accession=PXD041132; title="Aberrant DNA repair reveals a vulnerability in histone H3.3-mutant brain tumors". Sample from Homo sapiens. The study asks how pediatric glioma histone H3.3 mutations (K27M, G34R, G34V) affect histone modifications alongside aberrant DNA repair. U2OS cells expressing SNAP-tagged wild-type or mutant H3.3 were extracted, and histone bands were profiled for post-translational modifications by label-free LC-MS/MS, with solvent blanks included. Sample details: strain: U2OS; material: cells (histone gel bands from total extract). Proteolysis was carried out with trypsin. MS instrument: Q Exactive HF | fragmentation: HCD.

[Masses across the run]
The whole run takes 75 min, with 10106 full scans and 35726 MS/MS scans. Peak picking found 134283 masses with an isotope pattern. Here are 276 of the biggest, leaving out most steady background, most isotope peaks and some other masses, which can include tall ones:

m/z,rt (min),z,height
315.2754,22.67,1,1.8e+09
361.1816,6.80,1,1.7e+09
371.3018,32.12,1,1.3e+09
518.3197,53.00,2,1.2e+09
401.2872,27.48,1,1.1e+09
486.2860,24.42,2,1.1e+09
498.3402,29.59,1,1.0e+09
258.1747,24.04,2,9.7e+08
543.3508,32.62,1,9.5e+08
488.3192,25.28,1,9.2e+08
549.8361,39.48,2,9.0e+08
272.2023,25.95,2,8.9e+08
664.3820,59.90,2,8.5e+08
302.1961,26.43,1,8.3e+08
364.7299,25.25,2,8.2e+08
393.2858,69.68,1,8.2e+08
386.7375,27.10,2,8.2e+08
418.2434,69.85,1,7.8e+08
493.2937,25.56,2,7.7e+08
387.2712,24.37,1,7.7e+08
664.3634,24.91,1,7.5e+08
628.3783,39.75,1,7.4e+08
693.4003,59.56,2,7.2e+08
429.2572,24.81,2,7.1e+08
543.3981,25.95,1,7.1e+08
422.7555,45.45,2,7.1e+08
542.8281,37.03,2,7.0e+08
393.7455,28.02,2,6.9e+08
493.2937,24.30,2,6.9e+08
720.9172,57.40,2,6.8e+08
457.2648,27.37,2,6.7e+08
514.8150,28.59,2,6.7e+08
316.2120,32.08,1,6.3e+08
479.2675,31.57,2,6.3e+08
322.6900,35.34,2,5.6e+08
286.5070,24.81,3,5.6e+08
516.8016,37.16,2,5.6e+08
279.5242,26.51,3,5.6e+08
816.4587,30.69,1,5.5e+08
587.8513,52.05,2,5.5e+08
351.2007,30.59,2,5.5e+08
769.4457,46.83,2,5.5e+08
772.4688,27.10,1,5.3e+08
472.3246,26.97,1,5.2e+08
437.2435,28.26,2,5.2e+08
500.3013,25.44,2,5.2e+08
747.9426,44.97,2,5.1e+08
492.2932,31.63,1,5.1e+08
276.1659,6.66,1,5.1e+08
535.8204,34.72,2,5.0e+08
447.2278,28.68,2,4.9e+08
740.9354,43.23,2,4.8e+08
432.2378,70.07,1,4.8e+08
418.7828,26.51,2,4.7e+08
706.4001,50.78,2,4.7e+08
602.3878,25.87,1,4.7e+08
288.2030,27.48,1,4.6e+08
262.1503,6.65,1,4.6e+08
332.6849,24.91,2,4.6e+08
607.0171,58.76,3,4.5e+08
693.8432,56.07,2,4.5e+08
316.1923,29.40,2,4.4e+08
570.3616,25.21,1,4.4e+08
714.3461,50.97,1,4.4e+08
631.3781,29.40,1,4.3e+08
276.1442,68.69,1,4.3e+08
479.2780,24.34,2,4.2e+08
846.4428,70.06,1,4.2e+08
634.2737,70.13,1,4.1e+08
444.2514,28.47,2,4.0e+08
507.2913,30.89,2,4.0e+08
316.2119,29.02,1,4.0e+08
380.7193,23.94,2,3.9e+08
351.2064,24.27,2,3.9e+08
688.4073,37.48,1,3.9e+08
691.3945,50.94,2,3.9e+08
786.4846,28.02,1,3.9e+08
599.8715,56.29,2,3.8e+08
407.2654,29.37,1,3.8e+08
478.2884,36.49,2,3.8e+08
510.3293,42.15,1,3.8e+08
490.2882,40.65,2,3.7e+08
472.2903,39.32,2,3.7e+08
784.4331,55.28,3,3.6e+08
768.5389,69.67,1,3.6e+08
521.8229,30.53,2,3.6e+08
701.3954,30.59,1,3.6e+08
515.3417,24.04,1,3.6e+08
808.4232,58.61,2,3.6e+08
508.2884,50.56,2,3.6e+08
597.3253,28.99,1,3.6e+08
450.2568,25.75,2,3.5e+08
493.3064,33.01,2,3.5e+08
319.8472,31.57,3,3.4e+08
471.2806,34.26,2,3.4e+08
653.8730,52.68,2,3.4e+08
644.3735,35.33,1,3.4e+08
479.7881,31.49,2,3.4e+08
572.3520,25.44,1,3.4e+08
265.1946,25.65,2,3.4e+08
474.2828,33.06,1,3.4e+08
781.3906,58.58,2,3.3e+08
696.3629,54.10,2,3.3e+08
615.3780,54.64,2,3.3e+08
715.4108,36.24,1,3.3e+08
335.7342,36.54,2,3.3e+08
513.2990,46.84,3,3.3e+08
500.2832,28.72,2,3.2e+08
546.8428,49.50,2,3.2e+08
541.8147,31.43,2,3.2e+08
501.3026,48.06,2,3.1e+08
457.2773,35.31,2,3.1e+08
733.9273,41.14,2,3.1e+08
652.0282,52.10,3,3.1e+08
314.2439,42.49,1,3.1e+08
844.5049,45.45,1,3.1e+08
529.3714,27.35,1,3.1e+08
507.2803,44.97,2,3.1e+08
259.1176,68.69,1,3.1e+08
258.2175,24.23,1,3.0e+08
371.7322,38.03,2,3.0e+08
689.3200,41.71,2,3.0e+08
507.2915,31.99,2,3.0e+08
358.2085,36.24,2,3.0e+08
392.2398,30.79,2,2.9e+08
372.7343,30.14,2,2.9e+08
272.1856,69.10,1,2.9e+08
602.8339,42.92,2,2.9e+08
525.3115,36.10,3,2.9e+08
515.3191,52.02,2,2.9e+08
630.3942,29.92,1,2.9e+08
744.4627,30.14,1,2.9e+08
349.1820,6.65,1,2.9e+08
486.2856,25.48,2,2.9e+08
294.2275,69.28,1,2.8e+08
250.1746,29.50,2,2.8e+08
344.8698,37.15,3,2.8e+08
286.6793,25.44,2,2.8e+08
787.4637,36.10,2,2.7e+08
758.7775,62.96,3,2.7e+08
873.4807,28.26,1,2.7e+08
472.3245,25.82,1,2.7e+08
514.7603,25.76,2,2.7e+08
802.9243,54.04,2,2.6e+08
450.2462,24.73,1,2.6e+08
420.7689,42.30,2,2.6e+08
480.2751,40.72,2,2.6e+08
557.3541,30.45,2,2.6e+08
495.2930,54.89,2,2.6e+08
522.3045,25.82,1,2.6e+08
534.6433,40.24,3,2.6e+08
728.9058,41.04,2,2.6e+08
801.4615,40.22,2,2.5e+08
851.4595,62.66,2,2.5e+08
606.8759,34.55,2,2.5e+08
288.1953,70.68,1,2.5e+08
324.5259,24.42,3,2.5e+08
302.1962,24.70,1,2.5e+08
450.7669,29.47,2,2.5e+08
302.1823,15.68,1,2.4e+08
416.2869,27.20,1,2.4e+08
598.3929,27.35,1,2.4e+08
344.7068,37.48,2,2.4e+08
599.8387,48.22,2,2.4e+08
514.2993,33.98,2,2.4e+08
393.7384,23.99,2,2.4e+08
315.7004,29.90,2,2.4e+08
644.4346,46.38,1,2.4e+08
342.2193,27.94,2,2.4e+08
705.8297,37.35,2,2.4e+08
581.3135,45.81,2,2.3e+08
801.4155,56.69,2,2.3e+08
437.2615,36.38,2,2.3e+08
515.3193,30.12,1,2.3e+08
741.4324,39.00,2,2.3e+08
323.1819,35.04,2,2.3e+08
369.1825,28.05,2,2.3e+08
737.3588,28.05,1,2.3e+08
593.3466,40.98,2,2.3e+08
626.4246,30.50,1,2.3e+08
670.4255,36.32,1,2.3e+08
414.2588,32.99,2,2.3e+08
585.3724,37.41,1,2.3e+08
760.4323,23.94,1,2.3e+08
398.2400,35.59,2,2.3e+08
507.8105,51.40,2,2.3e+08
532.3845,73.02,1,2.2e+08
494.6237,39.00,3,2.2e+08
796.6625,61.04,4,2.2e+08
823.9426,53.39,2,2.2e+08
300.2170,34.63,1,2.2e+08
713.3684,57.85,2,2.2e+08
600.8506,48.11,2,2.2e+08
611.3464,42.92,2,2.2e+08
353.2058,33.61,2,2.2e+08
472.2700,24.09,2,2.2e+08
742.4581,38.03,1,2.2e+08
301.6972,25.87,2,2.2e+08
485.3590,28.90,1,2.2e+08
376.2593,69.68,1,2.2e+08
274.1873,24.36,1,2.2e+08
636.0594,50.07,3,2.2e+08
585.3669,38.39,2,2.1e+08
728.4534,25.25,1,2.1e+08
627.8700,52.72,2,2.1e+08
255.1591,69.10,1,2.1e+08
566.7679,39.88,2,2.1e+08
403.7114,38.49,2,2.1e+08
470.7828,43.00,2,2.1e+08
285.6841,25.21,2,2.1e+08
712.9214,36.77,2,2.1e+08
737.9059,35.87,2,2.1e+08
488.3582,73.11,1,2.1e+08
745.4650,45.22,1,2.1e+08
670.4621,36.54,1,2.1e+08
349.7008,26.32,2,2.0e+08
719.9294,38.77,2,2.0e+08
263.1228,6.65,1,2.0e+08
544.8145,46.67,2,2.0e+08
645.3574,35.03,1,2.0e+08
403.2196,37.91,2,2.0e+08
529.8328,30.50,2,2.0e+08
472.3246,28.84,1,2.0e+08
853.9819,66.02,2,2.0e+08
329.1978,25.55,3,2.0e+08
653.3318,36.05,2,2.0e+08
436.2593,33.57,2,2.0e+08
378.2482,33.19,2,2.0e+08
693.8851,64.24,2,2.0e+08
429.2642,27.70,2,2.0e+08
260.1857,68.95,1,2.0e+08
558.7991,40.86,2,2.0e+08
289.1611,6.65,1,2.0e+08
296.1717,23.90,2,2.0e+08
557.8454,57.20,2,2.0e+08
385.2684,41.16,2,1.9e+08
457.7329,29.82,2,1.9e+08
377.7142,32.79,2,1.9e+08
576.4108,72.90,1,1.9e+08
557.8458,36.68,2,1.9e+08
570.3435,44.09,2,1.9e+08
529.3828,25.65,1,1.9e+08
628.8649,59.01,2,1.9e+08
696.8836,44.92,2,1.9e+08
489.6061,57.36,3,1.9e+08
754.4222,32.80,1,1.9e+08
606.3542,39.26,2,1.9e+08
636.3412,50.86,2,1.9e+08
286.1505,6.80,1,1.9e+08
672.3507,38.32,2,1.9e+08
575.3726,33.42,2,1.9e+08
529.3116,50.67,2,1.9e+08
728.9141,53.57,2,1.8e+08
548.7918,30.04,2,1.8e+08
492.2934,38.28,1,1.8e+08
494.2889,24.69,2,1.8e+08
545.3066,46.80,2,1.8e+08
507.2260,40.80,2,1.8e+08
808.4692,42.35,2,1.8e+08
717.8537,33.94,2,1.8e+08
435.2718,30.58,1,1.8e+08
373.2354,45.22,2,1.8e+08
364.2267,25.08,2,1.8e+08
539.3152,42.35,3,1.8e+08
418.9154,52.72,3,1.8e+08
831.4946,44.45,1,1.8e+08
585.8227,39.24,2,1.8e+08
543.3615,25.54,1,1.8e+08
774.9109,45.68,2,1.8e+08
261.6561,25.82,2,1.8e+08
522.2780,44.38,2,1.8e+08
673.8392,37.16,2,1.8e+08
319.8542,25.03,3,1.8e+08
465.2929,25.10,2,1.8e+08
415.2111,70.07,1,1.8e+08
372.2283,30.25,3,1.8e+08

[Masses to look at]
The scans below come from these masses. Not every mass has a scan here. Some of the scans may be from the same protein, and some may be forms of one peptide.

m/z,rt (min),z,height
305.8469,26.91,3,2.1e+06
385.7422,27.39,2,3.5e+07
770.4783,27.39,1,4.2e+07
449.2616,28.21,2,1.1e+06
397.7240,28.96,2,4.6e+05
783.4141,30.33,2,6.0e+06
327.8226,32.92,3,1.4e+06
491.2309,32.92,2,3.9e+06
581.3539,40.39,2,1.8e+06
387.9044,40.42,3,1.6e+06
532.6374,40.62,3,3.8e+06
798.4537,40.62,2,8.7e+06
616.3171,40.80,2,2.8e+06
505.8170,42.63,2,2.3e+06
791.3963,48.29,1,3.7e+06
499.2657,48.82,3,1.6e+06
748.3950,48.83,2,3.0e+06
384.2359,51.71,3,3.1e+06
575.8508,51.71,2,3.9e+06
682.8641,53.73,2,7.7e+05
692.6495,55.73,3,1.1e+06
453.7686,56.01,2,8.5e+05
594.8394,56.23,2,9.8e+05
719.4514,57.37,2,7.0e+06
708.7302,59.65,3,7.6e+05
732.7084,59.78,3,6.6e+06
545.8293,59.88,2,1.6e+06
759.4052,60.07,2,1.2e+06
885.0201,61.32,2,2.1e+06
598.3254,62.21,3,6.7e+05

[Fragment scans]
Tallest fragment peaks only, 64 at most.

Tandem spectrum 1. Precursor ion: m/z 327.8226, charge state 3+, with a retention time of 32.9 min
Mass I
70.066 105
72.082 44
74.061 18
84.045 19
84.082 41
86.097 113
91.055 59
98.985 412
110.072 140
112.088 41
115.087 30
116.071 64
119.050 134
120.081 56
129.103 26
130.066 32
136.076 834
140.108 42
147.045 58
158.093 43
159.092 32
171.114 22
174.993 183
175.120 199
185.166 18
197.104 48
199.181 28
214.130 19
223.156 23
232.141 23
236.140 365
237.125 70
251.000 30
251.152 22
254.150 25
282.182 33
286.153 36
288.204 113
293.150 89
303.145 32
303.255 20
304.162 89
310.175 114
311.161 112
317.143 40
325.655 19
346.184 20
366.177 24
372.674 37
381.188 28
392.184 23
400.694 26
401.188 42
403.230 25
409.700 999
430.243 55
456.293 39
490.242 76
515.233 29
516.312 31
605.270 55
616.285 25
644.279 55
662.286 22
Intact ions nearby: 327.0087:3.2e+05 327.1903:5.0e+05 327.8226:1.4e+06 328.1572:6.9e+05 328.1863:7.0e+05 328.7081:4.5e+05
Candidate: YGRDWER (almost certain)
Fragment ions:
y1	175.12
y2	304.16
y3	490.24
y4	605.27
y5^2	381.19
y6^2	409.70
y1-NH3	158.09
y2-H2O	286.15
y5-NH3^2	372.67
y6-H2O^2	400.69
y6-NH3^2	401.19
int(GR)	214.13
Imm-E-H2O	84.05
Imm-R-NH3	112.09
Imm-Y	136.08
Imm-W	159.09

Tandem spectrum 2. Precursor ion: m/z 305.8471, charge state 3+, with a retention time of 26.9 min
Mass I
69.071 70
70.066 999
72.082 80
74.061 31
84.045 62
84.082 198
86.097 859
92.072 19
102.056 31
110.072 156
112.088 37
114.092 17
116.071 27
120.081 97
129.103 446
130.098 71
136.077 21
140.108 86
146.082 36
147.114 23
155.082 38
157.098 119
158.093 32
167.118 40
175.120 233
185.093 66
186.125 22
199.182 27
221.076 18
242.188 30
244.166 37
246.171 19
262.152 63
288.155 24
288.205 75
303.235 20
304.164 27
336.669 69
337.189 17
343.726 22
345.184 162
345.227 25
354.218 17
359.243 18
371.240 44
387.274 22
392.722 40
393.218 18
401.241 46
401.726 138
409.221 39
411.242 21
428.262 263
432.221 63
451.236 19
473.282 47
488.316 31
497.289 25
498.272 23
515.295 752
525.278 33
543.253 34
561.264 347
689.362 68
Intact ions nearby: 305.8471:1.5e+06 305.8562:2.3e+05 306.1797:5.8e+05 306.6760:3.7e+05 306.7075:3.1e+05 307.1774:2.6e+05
Candidate: ILKEQER (almost certain)
Fragment ions:
y1	175.12
y2	304.16
y3	432.22
y4	561.26
y5	689.36
y5^2	345.18
y6^2	401.73
y1-NH3	158.09
y4-H2O	543.25
y5-NH3^2	336.67
y6-H2O^2	392.72
a2	199.18
Imm-E-H2O	84.05
Imm-K-NH3	84.08
Imm-L/I	86.10
Imm-E	102.06
Imm-R-NH3	112.09

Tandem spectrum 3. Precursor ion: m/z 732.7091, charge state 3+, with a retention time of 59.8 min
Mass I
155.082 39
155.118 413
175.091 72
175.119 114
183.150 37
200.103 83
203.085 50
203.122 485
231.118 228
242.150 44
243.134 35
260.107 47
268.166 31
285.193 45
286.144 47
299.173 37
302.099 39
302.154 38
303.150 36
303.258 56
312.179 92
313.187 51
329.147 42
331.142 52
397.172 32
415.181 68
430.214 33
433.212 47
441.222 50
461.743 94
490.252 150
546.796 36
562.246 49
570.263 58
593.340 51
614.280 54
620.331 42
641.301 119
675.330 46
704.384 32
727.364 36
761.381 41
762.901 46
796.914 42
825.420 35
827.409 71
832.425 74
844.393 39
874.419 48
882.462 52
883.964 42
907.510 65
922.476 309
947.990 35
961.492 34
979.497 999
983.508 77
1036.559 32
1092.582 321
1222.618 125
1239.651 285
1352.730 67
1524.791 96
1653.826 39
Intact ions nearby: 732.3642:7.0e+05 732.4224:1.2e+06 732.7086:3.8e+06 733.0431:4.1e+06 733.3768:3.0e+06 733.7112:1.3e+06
Candidate: VMAGALEGDIFIGPK[Propionyl]AEEHR (about even); alternatively VMAGALEGDLFIGPK[Propionyl]AEEHR (less likely)
The sequence fits with Ile and with Leu.
Fragment ions, assuming the first:
y1	175.12
y2	312.18
y3	441.22
y4	570.26
y5	641.30
y6	825.42
y7	922.48
y7^2	461.74
y8	979.50
y8^2	490.25
y9	1092.58
y9^2	546.80
y10	1239.65
y10^2	620.33
y11	1352.73
y13	1524.79
y13^2	762.90
y14	1653.83
y15^2	883.96
y17^2	947.99
y18^2	983.51
b2	231.12
b3	302.15
b5	430.21
b9	844.39
y8-H2O	961.49
y10-NH3	1222.62
a2	203.12
int(GP)	155.08
int(MA-CO)	175.09
int(AGA)	200.10
int(MA)	203.09
int(GAL)	242.15
int(LE)	243.13
int(MAG)	260.11
int(IGP)	268.17
int(EGD)	302.10
int(AGAL)	313.19
int(MAGA)	331.14
int(LEGD)	415.18
int(GDIF)	433.21

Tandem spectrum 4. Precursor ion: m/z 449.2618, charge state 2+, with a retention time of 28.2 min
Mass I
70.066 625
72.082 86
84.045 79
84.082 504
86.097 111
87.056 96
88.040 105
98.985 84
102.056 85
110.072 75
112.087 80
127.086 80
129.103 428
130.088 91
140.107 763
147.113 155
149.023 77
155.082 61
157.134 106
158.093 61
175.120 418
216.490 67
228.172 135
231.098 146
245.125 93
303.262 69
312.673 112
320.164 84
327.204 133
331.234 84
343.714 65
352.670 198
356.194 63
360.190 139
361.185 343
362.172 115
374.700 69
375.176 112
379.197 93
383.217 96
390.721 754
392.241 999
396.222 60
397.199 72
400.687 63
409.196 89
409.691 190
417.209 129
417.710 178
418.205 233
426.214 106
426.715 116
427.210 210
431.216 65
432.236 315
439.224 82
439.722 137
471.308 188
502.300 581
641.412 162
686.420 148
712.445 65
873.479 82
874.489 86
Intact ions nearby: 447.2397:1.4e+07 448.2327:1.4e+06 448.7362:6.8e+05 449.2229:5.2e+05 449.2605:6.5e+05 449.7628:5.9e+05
Candidate: NPK[Propionyl]GNK[Propionyl]K (highly likely)
Fragment ions:
y1	147.11
y2	331.23
y4	502.30
y5	686.42
y5^2	343.71
y6^2	392.24
b3	396.22
y1-H2O	129.10
y1-NH3	130.09
b3-NH3	379.20
a1	87.06
int(K[Propionyl]GN)	356.19
Imm-P	70.07
Imm-K-NH3	84.08

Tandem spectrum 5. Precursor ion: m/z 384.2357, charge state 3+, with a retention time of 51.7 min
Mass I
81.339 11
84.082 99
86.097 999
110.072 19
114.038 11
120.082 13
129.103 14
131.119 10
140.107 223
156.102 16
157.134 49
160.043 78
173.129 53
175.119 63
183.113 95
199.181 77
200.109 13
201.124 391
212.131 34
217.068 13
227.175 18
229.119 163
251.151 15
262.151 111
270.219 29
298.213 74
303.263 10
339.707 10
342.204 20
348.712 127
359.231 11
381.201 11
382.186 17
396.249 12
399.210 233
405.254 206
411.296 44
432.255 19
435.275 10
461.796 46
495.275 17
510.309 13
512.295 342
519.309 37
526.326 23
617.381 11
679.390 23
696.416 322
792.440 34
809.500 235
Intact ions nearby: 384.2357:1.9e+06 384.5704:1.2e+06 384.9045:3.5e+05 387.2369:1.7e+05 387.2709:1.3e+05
Candidate: LDILK[Propionyl]IHSR (highly likely)
Fragment ions:
y1	175.12
y2	262.15
y3	399.21
y3^2	200.11
y4	512.30
y5	696.42
y5^2	348.71
y6	809.50
y6^2	405.25
y7^2	461.80
y8^2	519.31
b2	229.12
b3	342.20
y3-H2O	381.20
y3-NH3	382.19
y5-NH3	679.39
y5-H2O^2	339.71
y6-H2O^2	396.25
y8-H2O^2	510.31
a2	201.12
int(IL-CO)	199.18
int(IL)	227.18
int(IH)	251.15
int(LK[Propionyl]-CO)	270.22
int(LK[Propionyl])	298.21
int(ILK[Propionyl])	411.30
int(K[Propionyl]IH)	435.28
int(DILK[Propionyl])	526.33
Imm-L/I	86.10
Imm-H	110.07

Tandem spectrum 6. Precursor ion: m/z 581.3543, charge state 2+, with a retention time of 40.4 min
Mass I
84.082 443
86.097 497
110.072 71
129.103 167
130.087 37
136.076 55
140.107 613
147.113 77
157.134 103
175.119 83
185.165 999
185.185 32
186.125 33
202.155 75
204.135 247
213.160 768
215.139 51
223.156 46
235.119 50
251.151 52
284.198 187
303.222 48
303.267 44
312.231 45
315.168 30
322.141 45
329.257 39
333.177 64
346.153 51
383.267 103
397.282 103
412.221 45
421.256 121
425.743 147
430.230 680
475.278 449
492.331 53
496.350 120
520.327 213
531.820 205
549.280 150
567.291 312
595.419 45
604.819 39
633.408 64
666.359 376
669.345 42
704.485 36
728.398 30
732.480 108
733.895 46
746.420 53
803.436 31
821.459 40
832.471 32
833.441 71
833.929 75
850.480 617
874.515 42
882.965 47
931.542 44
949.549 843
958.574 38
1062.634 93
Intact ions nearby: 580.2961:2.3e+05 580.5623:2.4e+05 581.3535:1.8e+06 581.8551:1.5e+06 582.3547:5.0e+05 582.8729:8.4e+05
Candidate: VLVK[Propionyl]VHPEGK (highly likely)
Fragment ions:
y1	147.11
y2	204.14
y3	333.18
y4	430.23
y5	567.29
y6	666.36
y7	850.48
y7^2	425.74
y8	949.55
y8^2	475.28
y9	1062.63
y9^2	531.82
b2	213.16
b3	312.23
b4	496.35
b5	595.42
b6	732.48
b8	958.57
y1-H2O	129.10
y1-NH3	130.09
y2-H2O	186.13
y3-H2O	315.17
y4-H2O	412.22
y5-H2O	549.28
y7-H2O	832.47
y8-H2O	931.54
a2	185.17
a6	704.49
int(HP)	235.12
int(VK[Propionyl])	284.20
int(VK[Propionyl]V)	383.27
int(LVK[Propionyl])	397.28
int(K[Propionyl]VH)	421.26
int(VK[Propionyl]VH)	520.33
Imm-K-NH3	84.08
Imm-L/I	86.10
Imm-H	110.07

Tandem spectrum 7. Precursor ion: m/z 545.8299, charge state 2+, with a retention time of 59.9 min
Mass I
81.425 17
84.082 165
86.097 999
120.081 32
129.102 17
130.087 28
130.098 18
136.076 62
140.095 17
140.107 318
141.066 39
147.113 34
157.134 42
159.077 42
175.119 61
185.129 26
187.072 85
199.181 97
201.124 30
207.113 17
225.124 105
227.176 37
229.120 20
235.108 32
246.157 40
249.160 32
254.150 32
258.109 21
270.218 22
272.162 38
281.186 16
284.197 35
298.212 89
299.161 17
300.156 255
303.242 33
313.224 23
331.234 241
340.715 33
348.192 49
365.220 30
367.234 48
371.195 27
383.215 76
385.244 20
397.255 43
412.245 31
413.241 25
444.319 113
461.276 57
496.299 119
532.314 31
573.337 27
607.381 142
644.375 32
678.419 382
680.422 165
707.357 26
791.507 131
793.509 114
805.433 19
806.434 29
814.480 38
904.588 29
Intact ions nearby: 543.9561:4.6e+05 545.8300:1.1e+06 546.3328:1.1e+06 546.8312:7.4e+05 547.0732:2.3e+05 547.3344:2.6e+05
Candidate: ADLIAYLK[Propionyl]K (highly likely)
Fragment ions:
y1	147.11
y2	331.23
y3	444.32
y4	607.38
y5	678.42
y6	791.51
y7	904.59
b2	187.07
b3	300.16
b4	413.24
y1-H2O	129.10
y1-NH3	130.09
y2-H2O	313.22
a2	159.08
a3	272.16
a4	385.24
int(IA-CO)	157.13
int(IA)	185.13
int(LI-CO)	199.18
int(DL-CO)	201.12
int(AY-CO)	207.11
int(LI)	227.18
int(DL)	229.12
int(AY)	235.11
int(LK[Propionyl]-CO)	270.22
int(LK[Propionyl])	298.21
int(IAY)	348.19
int(YLK[Propionyl])	461.28
int(AYLK[Propionyl])	532.31
Imm-K-NH3	84.08
Imm-L/I	86.10
Imm-Y	136.08

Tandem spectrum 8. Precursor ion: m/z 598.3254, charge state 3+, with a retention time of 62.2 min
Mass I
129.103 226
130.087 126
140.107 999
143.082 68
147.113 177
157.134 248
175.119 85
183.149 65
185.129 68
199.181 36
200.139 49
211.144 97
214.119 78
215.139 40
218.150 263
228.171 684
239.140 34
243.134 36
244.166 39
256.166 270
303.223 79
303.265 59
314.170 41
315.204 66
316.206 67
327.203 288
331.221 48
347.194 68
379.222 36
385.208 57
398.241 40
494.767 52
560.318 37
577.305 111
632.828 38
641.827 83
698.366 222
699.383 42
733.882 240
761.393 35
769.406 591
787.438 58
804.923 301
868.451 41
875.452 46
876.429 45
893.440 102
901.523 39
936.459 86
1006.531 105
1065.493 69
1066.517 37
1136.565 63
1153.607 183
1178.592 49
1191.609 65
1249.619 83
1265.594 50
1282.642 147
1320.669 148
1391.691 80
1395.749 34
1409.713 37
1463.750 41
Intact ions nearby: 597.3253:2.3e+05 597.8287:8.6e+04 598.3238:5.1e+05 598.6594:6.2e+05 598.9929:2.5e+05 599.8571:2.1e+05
Candidate: K[Propionyl]AAALEFLNRFEEAK (highly likely); alternatively [Propionyl]-KAAALEFLNRFEEAK (less likely)
The peaks do not settle the modification site.
Fragment ions, assuming the first:
y1	147.11
y2	218.15
y3	347.19
y7	893.44
y8	1006.53
y9	1153.61
y9^2	577.31
y10	1282.64
y10^2	641.83
y11^2	698.37
y12^2	733.88
y13^2	769.41
y14^2	804.92
b2	256.17
b3	327.20
b4	398.24
b7	787.44
y1-H2O	129.10
y1-NH3	130.09
y2-H2O	200.14
y6-H2O	761.39
y7-NH3	876.43
y8-H2O^2	494.77
y9-NH3	1136.57
y10-H2O^2	632.83
b2-NH3	239.14
a1	157.13
a2	228.17
int(AA)	143.08
int(AL)	185.13
int(AAA)	214.12
int(LE-CO)	215.14
int(LE)	243.13
int(ALE)	314.17
int(AALE)	385.21

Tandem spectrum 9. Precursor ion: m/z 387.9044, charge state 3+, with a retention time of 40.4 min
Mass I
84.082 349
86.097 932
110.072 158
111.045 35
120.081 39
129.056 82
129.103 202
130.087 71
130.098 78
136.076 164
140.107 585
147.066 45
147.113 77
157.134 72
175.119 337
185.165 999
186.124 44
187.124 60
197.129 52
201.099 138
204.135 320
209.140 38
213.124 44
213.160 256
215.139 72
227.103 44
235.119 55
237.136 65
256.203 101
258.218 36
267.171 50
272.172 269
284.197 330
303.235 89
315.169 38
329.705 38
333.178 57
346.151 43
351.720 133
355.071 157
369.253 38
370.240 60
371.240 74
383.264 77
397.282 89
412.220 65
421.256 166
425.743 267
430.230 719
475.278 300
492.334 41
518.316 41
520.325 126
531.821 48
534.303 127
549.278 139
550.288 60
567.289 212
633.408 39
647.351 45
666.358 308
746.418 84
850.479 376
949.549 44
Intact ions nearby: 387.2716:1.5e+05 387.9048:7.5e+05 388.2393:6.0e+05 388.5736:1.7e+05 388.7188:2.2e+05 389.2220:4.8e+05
The same neutral mass as scan 6, at another charge and at about the same time. Recurring here: scan 6's y4, y5, y6, y7, y7^2, y8, y8^2 and y9^2.
Candidate: VLVK[Propionyl]VHPEGK (highly likely)
Fragment ions:
y1	147.11
y2	204.14
y3	333.18
y4	430.23
y5	567.29
y6	666.36
y7	850.48
y7^2	425.74
y8	949.55
y8^2	475.28
y9^2	531.82
b2	213.16
y1-H2O	129.10
y1-NH3	130.09
y2-H2O	186.12
y3-H2O	315.17
y4-H2O	412.22
y5-H2O	549.28
a2	185.17
int(VH-CO)	209.14
int(PE)	227.10
int(HP)	235.12
int(VH)	237.14
int(VK[Propionyl]-CO)	256.20
int(VK[Propionyl])	284.20
int(VK[Propionyl]V)	383.26
int(LVK[Propionyl])	397.28
int(K[Propionyl]VH)	421.26
int(VK[Propionyl]VH)	520.33
Imm-K-NH3	84.08
Imm-L/I	86.10
Imm-H	110.07

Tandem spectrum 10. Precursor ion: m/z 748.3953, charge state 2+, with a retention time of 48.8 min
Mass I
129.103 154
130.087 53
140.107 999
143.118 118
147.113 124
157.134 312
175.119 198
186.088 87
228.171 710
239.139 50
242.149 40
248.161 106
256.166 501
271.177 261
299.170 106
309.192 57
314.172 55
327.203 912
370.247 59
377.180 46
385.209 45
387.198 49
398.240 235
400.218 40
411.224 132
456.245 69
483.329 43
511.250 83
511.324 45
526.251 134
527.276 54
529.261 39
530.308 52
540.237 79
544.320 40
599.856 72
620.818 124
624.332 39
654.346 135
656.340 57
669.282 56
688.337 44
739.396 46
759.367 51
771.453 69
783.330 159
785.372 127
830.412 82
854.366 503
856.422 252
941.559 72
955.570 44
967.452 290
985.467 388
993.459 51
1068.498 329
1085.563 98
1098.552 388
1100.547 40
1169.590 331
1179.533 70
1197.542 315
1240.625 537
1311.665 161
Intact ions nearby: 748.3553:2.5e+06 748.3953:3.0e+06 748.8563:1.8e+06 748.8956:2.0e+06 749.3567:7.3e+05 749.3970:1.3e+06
Candidate: K[Propionyl]AAALEAMKDYTK (highly likely)
Fragment ions:
y1	147.11
y2	248.16
y3	411.22
y4	526.25
y5	654.35
y7	856.42
y8	985.47
y9	1098.55
y10	1169.59
y11	1240.63
y11^2	620.82
y12	1311.67
y12^2	656.34
b2	256.17
b3	327.20
b4	398.24
b5	511.32
b10	1085.56
y1-H2O	129.10
y1-NH3	130.09
y8-H2O	967.45
b2-NH3	239.14
b3-H2O	309.19
a1	157.13
a2	228.17
a4	370.25
a5	483.33
p-H2O^2	739.40
int(ALE)	314.17
int(AALE)	385.21

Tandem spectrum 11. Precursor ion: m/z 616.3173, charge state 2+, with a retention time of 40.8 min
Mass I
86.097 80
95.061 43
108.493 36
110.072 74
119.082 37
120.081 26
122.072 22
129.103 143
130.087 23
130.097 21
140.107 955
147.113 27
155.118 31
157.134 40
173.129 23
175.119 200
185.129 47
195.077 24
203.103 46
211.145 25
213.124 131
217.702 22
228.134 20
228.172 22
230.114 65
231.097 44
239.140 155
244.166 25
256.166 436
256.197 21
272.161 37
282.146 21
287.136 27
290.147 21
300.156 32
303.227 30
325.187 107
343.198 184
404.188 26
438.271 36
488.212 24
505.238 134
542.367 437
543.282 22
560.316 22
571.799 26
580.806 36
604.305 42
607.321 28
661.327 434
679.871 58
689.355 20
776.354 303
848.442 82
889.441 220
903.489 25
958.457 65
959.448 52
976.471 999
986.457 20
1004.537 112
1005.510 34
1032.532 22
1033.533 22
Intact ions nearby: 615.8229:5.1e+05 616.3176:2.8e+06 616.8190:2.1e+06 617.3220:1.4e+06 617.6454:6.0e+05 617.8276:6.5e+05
Candidate: AK[Propionyl]SLDGVTNDR (highly likely)
Fragment ions:
y1	175.12
y2	290.15
y3	404.19
y4	505.24
y5	604.31
y6	661.33
y7	776.35
y8	889.44
y9	976.47
y10^2	580.81
b2	256.17
b3	343.20
y4-NH3	488.21
y9-H2O	958.46
y9-NH3	959.45
y10-H2O^2	571.80
b2-NH3	239.14
b3-H2O	325.19
b4-H2O	438.27
a2	228.17
int(K[Propionyl]S-CO)	244.17
int(K[Propionyl]S)	272.16
Imm-L/I	86.10

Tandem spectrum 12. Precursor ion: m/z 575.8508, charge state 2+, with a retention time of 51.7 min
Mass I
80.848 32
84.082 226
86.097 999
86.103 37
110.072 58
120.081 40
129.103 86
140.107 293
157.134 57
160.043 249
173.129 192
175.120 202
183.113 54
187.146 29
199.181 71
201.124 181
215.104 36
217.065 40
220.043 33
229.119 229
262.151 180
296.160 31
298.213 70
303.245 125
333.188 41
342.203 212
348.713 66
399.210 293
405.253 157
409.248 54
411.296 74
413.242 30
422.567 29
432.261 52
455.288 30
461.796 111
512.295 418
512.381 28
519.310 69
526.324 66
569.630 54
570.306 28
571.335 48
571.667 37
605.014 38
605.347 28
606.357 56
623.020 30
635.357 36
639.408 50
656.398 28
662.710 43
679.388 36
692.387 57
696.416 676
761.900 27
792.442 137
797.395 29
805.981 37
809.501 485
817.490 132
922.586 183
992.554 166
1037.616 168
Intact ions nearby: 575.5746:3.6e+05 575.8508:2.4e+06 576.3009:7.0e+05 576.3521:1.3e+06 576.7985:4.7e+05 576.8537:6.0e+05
The same neutral mass as scan 5, in a different charge state and at about the same time. Recurring here: scan 5's y3, y4, y5, y5^2, y6, y6^2, y7^2 and y8^2.
Candidate: LDILK[Propionyl]IHSR (highly likely)
Fragment ions:
y1	175.12
y2	262.15
y3	399.21
y4	512.30
y5	696.42
y5^2	348.71
y6	809.50
y6^2	405.25
y7	922.59
y7^2	461.80
y8	1037.62
y8^2	519.31
b2	229.12
b3	342.20
b4	455.29
b5	639.41
y5-NH3	679.39
a2	201.12
int(LK[Propionyl])	298.21
int(ILK[Propionyl])	411.30
int(DILK[Propionyl])	526.32
Imm-L/I	86.10
Imm-H	110.07

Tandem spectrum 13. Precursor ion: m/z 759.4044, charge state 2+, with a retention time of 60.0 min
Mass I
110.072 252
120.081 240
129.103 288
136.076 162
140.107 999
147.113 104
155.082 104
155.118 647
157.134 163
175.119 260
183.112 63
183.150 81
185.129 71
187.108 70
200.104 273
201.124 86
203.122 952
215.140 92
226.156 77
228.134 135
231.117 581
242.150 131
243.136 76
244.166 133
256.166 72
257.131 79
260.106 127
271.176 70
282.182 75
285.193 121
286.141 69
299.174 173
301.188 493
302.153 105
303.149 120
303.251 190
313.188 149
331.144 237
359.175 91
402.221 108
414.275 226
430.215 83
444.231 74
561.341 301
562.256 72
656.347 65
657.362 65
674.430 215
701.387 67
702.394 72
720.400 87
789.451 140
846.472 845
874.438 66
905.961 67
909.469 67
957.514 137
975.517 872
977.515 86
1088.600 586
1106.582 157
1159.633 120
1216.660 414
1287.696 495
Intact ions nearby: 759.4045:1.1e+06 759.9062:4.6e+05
Candidate: VMAGALEGDIFIGPK (more likely than not); alternatively VMAGALEGDLFIGPK (less likely)
The sequence fits with Ile and with Leu.
Fragment ions, assuming the first:
y1	147.11
y2	244.17
y3	301.19
y4	414.28
y5	561.34
y6	674.43
y7	789.45
y8	846.47
y9	975.52
y10	1088.60
y11	1159.63
y12	1216.66
y13	1287.70
b2	231.12
b3	302.15
b4	359.18
b5	430.22
y1-H2O	129.10
y2-H2O	226.16
y9-H2O	957.51
a2	203.12
a5	402.22
int(GP)	155.08
int(AL-CO)	157.13
int(AL)	185.13
int(AGA)	200.10
int(LE-CO)	215.14
int(GAL)	242.15
int(LE)	243.14
int(MAG)	260.11
int(GDI)	286.14
int(AGAL)	313.19
int(MAGA)	331.14
Imm-F	120.08

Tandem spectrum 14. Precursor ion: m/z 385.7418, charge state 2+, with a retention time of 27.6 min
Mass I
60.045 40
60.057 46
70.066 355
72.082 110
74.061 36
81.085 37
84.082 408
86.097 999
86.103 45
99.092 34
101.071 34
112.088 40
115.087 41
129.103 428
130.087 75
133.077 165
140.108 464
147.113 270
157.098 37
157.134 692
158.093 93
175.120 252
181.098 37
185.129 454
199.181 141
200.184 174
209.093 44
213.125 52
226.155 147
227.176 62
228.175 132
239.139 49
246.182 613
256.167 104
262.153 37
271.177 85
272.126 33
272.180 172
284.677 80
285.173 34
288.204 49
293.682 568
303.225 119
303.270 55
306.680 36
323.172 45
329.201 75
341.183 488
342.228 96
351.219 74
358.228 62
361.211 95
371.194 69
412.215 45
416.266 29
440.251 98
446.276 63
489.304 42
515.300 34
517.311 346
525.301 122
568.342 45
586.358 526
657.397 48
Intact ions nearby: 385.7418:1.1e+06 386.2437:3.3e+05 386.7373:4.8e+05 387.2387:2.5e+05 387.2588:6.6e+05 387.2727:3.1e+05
Candidate: LAPKDVK (almost certain)
Fragment ions:
y1	147.11
y2	246.18
y3	361.21
y4	489.30
y5	586.36
y5^2	293.68
y6	657.40
y6^2	329.20
b2	185.13
b5	525.30
y1-H2O	129.10
y1-NH3	130.09
y5-H2O	568.34
y5-H2O^2	284.68
y5-NH3^2	285.17
a2	157.13
int(PK)	226.16
int(PKD)	341.18
int(PKDV)	440.25
Imm-P	70.07
Imm-V	72.08
Imm-K-NH3	84.08
Imm-L/I	86.10

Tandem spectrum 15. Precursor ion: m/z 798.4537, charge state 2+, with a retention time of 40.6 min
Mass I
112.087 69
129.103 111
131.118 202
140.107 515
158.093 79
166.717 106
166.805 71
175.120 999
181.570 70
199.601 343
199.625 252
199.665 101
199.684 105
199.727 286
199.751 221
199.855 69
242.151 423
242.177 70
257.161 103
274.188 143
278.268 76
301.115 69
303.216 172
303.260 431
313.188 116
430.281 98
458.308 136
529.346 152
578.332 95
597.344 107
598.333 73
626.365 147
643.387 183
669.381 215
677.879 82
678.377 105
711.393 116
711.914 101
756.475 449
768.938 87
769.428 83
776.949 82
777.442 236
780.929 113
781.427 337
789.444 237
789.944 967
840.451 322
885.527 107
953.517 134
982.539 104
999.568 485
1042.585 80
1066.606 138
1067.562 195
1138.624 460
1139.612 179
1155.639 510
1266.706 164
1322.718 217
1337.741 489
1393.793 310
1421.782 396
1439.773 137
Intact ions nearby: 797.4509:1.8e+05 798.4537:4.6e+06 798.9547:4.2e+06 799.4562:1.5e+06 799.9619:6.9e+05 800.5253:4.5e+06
Candidate: LQAQRNELNAK[Propionyl]VR (highly likely)
Fragment ions:
y1	175.12
y2	274.19
y3	458.31
y4	529.35
y5	643.39
y6	756.48
y7	885.53
y8	999.57
y9	1155.64
y9^2	578.33
y11^2	677.88
b2	242.15
b3	313.19
b5	597.34
b6	711.39
b8	953.52
b9	1067.56
b11	1322.72
b12	1421.78
y1-NH3	158.09
y2-NH3	257.16
y5-NH3	626.37
y8-NH3	982.54
y9-NH3	1138.62
y10-NH3	1266.71
y11-NH3	1337.74
y11-NH3^2	669.38
a12	1393.79
p-H2O^2	789.44
p-NH3^2	789.94
Imm-R-NH3	112.09
y11^2 M+1	678.38

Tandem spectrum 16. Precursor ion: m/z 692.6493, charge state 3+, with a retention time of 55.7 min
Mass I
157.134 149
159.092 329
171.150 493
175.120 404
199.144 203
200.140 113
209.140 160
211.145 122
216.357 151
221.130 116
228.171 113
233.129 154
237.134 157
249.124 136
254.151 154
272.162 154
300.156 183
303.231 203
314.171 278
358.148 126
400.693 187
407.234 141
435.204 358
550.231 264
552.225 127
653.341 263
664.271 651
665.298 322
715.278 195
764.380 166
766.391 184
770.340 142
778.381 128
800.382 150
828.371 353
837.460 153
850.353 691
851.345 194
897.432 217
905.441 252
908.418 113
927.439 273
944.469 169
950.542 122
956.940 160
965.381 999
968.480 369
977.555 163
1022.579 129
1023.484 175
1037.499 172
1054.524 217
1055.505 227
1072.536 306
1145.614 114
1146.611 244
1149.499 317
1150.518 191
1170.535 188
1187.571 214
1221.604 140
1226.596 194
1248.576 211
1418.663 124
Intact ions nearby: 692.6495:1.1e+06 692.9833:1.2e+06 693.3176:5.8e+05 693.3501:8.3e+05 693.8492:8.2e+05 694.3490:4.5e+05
Candidate: YPMEHGIVK[Propionyl]DWNDMER (highly likely)
Fragment ions:
y1	175.12
y3	435.20
y4	550.23
y5	664.27
y6	850.35
y7	965.38
y8	1149.50
y9	1248.58
y11	1418.66
y12^2	778.38
y14^2	908.42
y15^2	956.94
b6	715.28
b6^2	358.15
b7	828.37
b8	927.44
b10	1226.60
a2	233.13
a7	800.38
int(K[Propionyl]D-CO)	272.16
int(K[Propionyl]D)	300.16
int(PMEHG)	552.23
Imm-W	159.09

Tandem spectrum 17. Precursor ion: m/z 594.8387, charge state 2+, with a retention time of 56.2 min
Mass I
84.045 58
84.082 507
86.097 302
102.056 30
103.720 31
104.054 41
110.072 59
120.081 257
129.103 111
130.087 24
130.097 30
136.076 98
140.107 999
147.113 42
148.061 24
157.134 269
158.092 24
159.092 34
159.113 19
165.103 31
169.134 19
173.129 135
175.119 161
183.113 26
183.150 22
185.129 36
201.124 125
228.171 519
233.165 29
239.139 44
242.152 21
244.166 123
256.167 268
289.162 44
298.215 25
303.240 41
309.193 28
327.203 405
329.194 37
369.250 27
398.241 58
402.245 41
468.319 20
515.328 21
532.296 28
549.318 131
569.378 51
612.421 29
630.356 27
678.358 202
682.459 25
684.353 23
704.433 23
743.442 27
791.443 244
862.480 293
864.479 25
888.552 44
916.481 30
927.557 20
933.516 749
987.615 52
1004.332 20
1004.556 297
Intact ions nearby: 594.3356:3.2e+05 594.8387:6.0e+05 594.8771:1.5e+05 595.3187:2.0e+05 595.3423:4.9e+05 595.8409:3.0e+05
Relative to scan 8, the neutral mass is about 604.29 Da lighter. Recurring here: that scan's b2, b3 and b4. Moved by the same mass: scan 8's y8 to 402.25 (y3 here), y9 to 549.32 (y4 here), y10 to 678.36 (y5 here).
Candidate: K[Propionyl]AAALEFLNR (more likely than not); alternatively [Propionyl]-KAAALEFLNR (less likely)
The peaks do not settle the modification site.
Fragment ions, assuming the first:
y1	175.12
y2	289.16
y3	402.25
y4	549.32
y5	678.36
y6	791.44
y7	862.48
y8	933.52
y9	1004.56
b2	256.17
b3	327.20
b4	398.24
y1-NH3	158.09
b2-NH3	239.14
b3-H2O	309.19
a1	157.13
a2	228.17
int(AL)	185.13
Imm-E-H2O	84.05
Imm-L/I	86.10
Imm-E	102.06
Imm-F	120.08

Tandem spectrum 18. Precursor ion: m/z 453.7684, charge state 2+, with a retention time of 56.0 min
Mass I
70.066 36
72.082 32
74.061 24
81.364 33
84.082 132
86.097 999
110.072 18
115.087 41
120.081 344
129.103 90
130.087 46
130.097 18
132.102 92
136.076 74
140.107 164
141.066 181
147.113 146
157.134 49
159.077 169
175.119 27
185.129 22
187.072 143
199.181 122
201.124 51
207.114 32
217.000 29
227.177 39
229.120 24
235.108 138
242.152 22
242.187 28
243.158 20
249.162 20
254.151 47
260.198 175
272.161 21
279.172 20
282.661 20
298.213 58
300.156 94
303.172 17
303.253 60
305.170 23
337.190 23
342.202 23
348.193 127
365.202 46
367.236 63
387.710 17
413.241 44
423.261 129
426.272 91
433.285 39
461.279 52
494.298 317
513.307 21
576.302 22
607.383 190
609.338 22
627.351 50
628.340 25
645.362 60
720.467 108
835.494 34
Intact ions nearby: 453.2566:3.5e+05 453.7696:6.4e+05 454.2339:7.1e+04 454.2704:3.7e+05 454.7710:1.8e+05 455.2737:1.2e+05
Against scan 7, this peptide measures about 184.12 Da lighter. The peaks in common include scan 7's b2, b3, b4 and y1. Moved by the same mass: that scan's y3 to 260.20 (y2 here), y4 to 423.26 (y3 here), y5 to 494.30 (y4 here), y6 to 607.38 (y5 here), y7 to 720.47 (y6 here).
Candidate: ADLIAYLK (almost certain)
Fragment ions:
y1	147.11
y2	260.20
y3	423.26
y4	494.30
y5	607.38
y6	720.47
y7	835.49
b2	187.07
b3	300.16
b4	413.24
y1-H2O	129.10
y1-NH3	130.09
y2-H2O	242.19
a2	159.08
a3	272.16
int(IA-CO)	157.13
int(IA)	185.13
int(LI-CO)	199.18
int(DL-CO)	201.12
int(AY-CO)	207.11
int(LI)	227.18
int(DL)	229.12
int(AY)	235.11
int(LIA)	298.21
int(DLI)	342.20
int(IAY)	348.19
int(LIAY)	461.28
Imm-K-NH3	84.08
Imm-L/I	86.10
Imm-Y	136.08

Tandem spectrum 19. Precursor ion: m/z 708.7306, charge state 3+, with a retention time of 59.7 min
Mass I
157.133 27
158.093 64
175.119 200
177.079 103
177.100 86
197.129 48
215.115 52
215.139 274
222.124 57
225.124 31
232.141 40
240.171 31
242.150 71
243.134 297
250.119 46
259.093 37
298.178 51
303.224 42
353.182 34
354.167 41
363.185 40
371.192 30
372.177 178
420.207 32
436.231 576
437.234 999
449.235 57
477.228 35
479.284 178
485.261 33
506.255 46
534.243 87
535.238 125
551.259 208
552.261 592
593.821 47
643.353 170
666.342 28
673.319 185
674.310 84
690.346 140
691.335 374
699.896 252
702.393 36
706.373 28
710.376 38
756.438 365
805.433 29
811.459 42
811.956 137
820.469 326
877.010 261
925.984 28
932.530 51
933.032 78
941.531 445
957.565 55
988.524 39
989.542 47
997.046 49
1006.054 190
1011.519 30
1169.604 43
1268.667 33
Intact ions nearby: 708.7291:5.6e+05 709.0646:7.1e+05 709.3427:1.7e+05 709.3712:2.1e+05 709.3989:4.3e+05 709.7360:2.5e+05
Candidate: IEELQLIVNDK[Propionyl]SQNLRR (more likely than not)
Fragment ions:
y1	175.12
y7	957.57
y7^2	479.28
y9^2	593.82
y10^2	643.35
y11^2	699.90
y12^2	756.44
y13^2	820.47
y14^2	877.01
y15^2	941.53
y16^2	1006.05
b2	243.13
b3	372.18
b4	485.26
y1-NH3	158.09
y9-NH3	1169.60
y10-NH3	1268.67
y13-H2O^2	811.46
y13-NH3^2	811.96
y15-H2O^2	932.53
y16-H2O^2	997.05
b2-H2O	225.12
b3-H2O	354.17
a2	215.14
int(LQ)	242.15
int(EE)	259.09
int(ELQ-H2O)	353.18
int(ELQ)	371.19
y15-H2O^2 M+1	933.03

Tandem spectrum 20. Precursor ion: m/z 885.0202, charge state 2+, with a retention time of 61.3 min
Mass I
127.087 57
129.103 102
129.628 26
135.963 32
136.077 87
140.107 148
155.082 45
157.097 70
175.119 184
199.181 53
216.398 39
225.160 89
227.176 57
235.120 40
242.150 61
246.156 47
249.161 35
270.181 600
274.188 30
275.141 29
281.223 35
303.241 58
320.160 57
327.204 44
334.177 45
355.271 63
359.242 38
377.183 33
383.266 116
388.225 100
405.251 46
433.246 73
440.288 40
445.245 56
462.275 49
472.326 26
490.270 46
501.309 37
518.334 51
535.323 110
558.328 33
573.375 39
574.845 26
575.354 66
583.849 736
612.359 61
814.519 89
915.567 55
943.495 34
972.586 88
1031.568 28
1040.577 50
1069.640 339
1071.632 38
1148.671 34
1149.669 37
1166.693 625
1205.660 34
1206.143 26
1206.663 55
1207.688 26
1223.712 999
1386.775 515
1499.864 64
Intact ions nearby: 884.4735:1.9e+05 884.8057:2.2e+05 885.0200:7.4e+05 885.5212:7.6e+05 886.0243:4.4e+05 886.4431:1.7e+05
Candidate: GVLLYGPPGTGK[Propionyl]TLLAR (highly likely)
Fragment ions:
y1	175.12
y2	246.16
y3	359.24
y4	472.33
y5	573.38
y7	814.52
y8	915.57
y9	972.59
y10	1069.64
y10^2	535.32
y11	1166.69
y11^2	583.85
y12	1223.71
y12^2	612.36
y13	1386.78
y14	1499.86
b2	157.10
b3	270.18
b4	383.27
y11-H2O	1148.67
y11-NH3	1149.67
y11-H2O^2	574.85
a2	129.10
a4	355.27
int(GP-CO)	127.09
int(GP)	155.08
int(LL-CO)	199.18
int(LL)	227.18
int(GK[Propionyl])	242.15
int(LYG)	334.18
Imm-Y	136.08

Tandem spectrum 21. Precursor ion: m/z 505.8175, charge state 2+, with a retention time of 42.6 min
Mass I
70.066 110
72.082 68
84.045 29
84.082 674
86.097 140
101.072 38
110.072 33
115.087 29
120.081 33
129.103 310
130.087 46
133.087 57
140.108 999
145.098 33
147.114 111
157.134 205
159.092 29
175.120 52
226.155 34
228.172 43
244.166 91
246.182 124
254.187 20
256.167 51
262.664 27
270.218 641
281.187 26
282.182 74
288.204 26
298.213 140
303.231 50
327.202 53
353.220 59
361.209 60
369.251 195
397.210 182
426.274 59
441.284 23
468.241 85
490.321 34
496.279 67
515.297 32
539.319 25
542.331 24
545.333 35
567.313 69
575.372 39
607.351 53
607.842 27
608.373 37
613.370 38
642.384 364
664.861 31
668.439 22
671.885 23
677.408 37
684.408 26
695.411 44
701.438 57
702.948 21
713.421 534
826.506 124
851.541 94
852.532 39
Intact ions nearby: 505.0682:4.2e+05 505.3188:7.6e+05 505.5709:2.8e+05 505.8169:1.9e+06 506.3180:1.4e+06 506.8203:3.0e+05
Compared with scan 14, this peptide measures about 240.15 Da heavier. Shared peaks include that scan's y1, y2 and y3. Moved by the same mass: scan 14's y5 to 826.51 (y7 here).
Candidate: K[Propionyl]LAPK[Propionyl]DVK (highly likely)
Fragment ions:
y1	147.11
y2	246.18
y3	361.21
y4	545.33
y5	642.38
y6	713.42
y7	826.51
b2	298.21
b3	369.25
y1-H2O	129.10
y1-NH3	130.09
y2-H2O	228.17
y6-H2O	695.41
b2-NH3	281.19
a1	157.13
a2	270.22
int(PK[Propionyl]-CO)	254.19
int(PK[Propionyl])	282.18
int(APK[Propionyl])	353.22
int(PK[Propionyl]D)	397.21
int(PK[Propionyl]DV)	496.28
Imm-P	70.07
Imm-V	72.08
Imm-K-NH3	84.08
Imm-L/I	86.10

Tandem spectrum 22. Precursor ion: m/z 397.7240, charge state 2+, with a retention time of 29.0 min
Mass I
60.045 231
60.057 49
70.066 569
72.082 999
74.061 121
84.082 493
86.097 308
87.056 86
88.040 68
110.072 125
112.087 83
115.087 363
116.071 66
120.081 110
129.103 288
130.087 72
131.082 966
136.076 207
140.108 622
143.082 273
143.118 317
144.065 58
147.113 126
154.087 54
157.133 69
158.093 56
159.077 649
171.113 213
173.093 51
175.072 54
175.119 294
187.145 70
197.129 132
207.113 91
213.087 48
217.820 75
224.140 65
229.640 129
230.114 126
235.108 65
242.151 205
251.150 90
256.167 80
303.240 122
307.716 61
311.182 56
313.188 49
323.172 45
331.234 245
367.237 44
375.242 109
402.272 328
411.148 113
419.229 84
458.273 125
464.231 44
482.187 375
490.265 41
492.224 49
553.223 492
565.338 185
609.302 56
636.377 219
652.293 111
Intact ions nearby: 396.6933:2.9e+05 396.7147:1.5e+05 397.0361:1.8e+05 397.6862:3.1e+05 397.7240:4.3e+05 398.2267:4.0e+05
Candidate: SAAYAK[Propionyl]K (highly likely)
Fragment ions:
y1	147.11
y2	331.23
y3	402.27
y4	565.34
y5	636.38
b2	159.08
b3	230.11
y1-H2O	129.10
y1-NH3	130.09
a1	60.05
a2	131.08
int(YAK[Propionyl])	419.23
int(AYAK[Propionyl])	490.27
Imm-K-NH3	84.08
Imm-Y	136.08

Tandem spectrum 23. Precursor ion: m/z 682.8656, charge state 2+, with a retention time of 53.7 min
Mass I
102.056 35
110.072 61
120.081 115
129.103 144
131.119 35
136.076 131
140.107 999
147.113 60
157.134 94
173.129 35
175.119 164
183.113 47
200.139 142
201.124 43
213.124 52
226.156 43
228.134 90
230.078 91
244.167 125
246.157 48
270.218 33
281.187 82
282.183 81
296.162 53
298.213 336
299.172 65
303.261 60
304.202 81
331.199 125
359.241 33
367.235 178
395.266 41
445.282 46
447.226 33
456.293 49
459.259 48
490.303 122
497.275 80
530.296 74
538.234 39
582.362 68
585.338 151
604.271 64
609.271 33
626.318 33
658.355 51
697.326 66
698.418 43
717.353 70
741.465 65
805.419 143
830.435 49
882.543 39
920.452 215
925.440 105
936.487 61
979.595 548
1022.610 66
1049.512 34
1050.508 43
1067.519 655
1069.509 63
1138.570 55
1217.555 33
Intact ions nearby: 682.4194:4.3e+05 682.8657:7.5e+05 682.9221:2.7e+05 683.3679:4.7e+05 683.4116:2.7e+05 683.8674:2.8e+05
Candidate: LK[Propionyl]FDFQAQSPK (highly likely)
Fragment ions:
y1	147.11
y2	244.17
y3	331.20
y4	459.26
y5	530.30
y6	658.36
y7	805.42
y8	920.45
y9	1067.52
y10^2	626.32
b2	298.21
b3	445.28
y1-H2O	129.10
y2-H2O	226.16
y9-H2O	1049.51
b2-NH3	281.19
a2	270.22
int(K[Propionyl]FD)	447.23
int(FDFQ)	538.23
Imm-F	120.08
y9-H2O M+1	1050.51

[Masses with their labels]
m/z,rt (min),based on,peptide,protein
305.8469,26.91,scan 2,ILKEQER,STIP1 (or a close relative)
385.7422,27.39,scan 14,LAPKDVK,ACTR1A
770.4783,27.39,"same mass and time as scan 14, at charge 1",LAPKDVK,ACTR1A
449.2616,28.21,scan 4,NPK[Propionyl]GNK[Propionyl]K,APEX1
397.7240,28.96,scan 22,SAAYAK[Propionyl]K,STIP1
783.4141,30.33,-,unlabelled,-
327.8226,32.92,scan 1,YGRDWER,DHCR7
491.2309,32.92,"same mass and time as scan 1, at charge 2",YGRDWER,DHCR7
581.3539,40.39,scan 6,VLVK[Propionyl]VHPEGK,PSMC5
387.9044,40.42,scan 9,VLVK[Propionyl]VHPEGK,PSMC5
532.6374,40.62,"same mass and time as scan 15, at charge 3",LQAQRNELNAK[Propionyl]VR,PSMC5
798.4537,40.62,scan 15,LQAQRNELNAK[Propionyl]VR,PSMC5
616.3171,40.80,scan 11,AK[Propionyl]SLDGVTNDR,DHCR7
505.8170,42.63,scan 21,K[Propionyl]LAPK[Propionyl]DVK,ACTR1A
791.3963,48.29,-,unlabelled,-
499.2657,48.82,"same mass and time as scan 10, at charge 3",K[Propionyl]AAALEAMKDYTK,STIP1
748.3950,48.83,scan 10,K[Propionyl]AAALEAMKDYTK,STIP1
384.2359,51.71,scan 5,LDILK[Propionyl]IHSR,PSMC5
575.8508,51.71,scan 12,LDILK[Propionyl]IHSR,PSMC5
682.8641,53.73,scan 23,LK[Propionyl]FDFQAQSPK,SORBS3
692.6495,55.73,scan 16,YPMEHGIVK[Propionyl]DWNDMER,ACTR1A
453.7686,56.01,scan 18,ADLIAYLK,CYCS
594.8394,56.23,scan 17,K[Propionyl]AAALEFLNR (site uncertain),STIP1
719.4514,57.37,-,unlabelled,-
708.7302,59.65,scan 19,IEELQLIVNDK[Propionyl]SQNLRR (uncertain),"PSMC5, if the peptide is right"
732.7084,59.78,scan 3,VMAGALEGDIFIGPK[Propionyl]AEEHR (I or L uncertain),ACTR1A (or a close relative)
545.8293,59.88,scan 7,ADLIAYLK[Propionyl]K,CYCS
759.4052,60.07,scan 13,VMAGALEGDIFIGPK (I or L uncertain),ACTR1A (or a close relative)
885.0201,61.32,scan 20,GVLLYGPPGTGK[Propionyl]TLLAR,PSMC5
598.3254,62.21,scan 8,K[Propionyl]AAALEFLNRFEEAK (site uncertain),STIP1

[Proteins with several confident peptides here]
- Scans 1 and 11: 2 peptides of 7-dehydrocholesterol reductase (DHCR7, Q9UBM7). These scans cover residues 12-22 and 455-461 of its 475 residues.
- Scans 2, 8, 10, 17 and 22: 5 peptides of Stress-induced-phosphoprotein 1 (STIP1, P31948). These scans cover residues 45-51, 78-92, 345-351 and 434-446 of its 543 residues. 1 of the peptides could also come from a close relative.
- Scans 3, 13, 14, 16 and 21: 5 peptides of Alpha-centractin (ACTR1A, P61163). These scans cover residues 47-66, 73-88 and 320-327 of its 376 residues. 2 of the peptides could also come from a close relative.
- Scans 5, 6, 9, 12, 15 and 20: 4 peptides of 26S proteasome regulatory subunit 8 (PSMC5, P62195). These scans cover residues 45-57, 85-94, 185-201 and 326-334 of its 406 residues. Scan 19 may belong here too.
- Scans 7 and 18: 2 peptides of Cytochrome c (CYCS, P99999). These scans cover residues 93-101 of its 105 residues.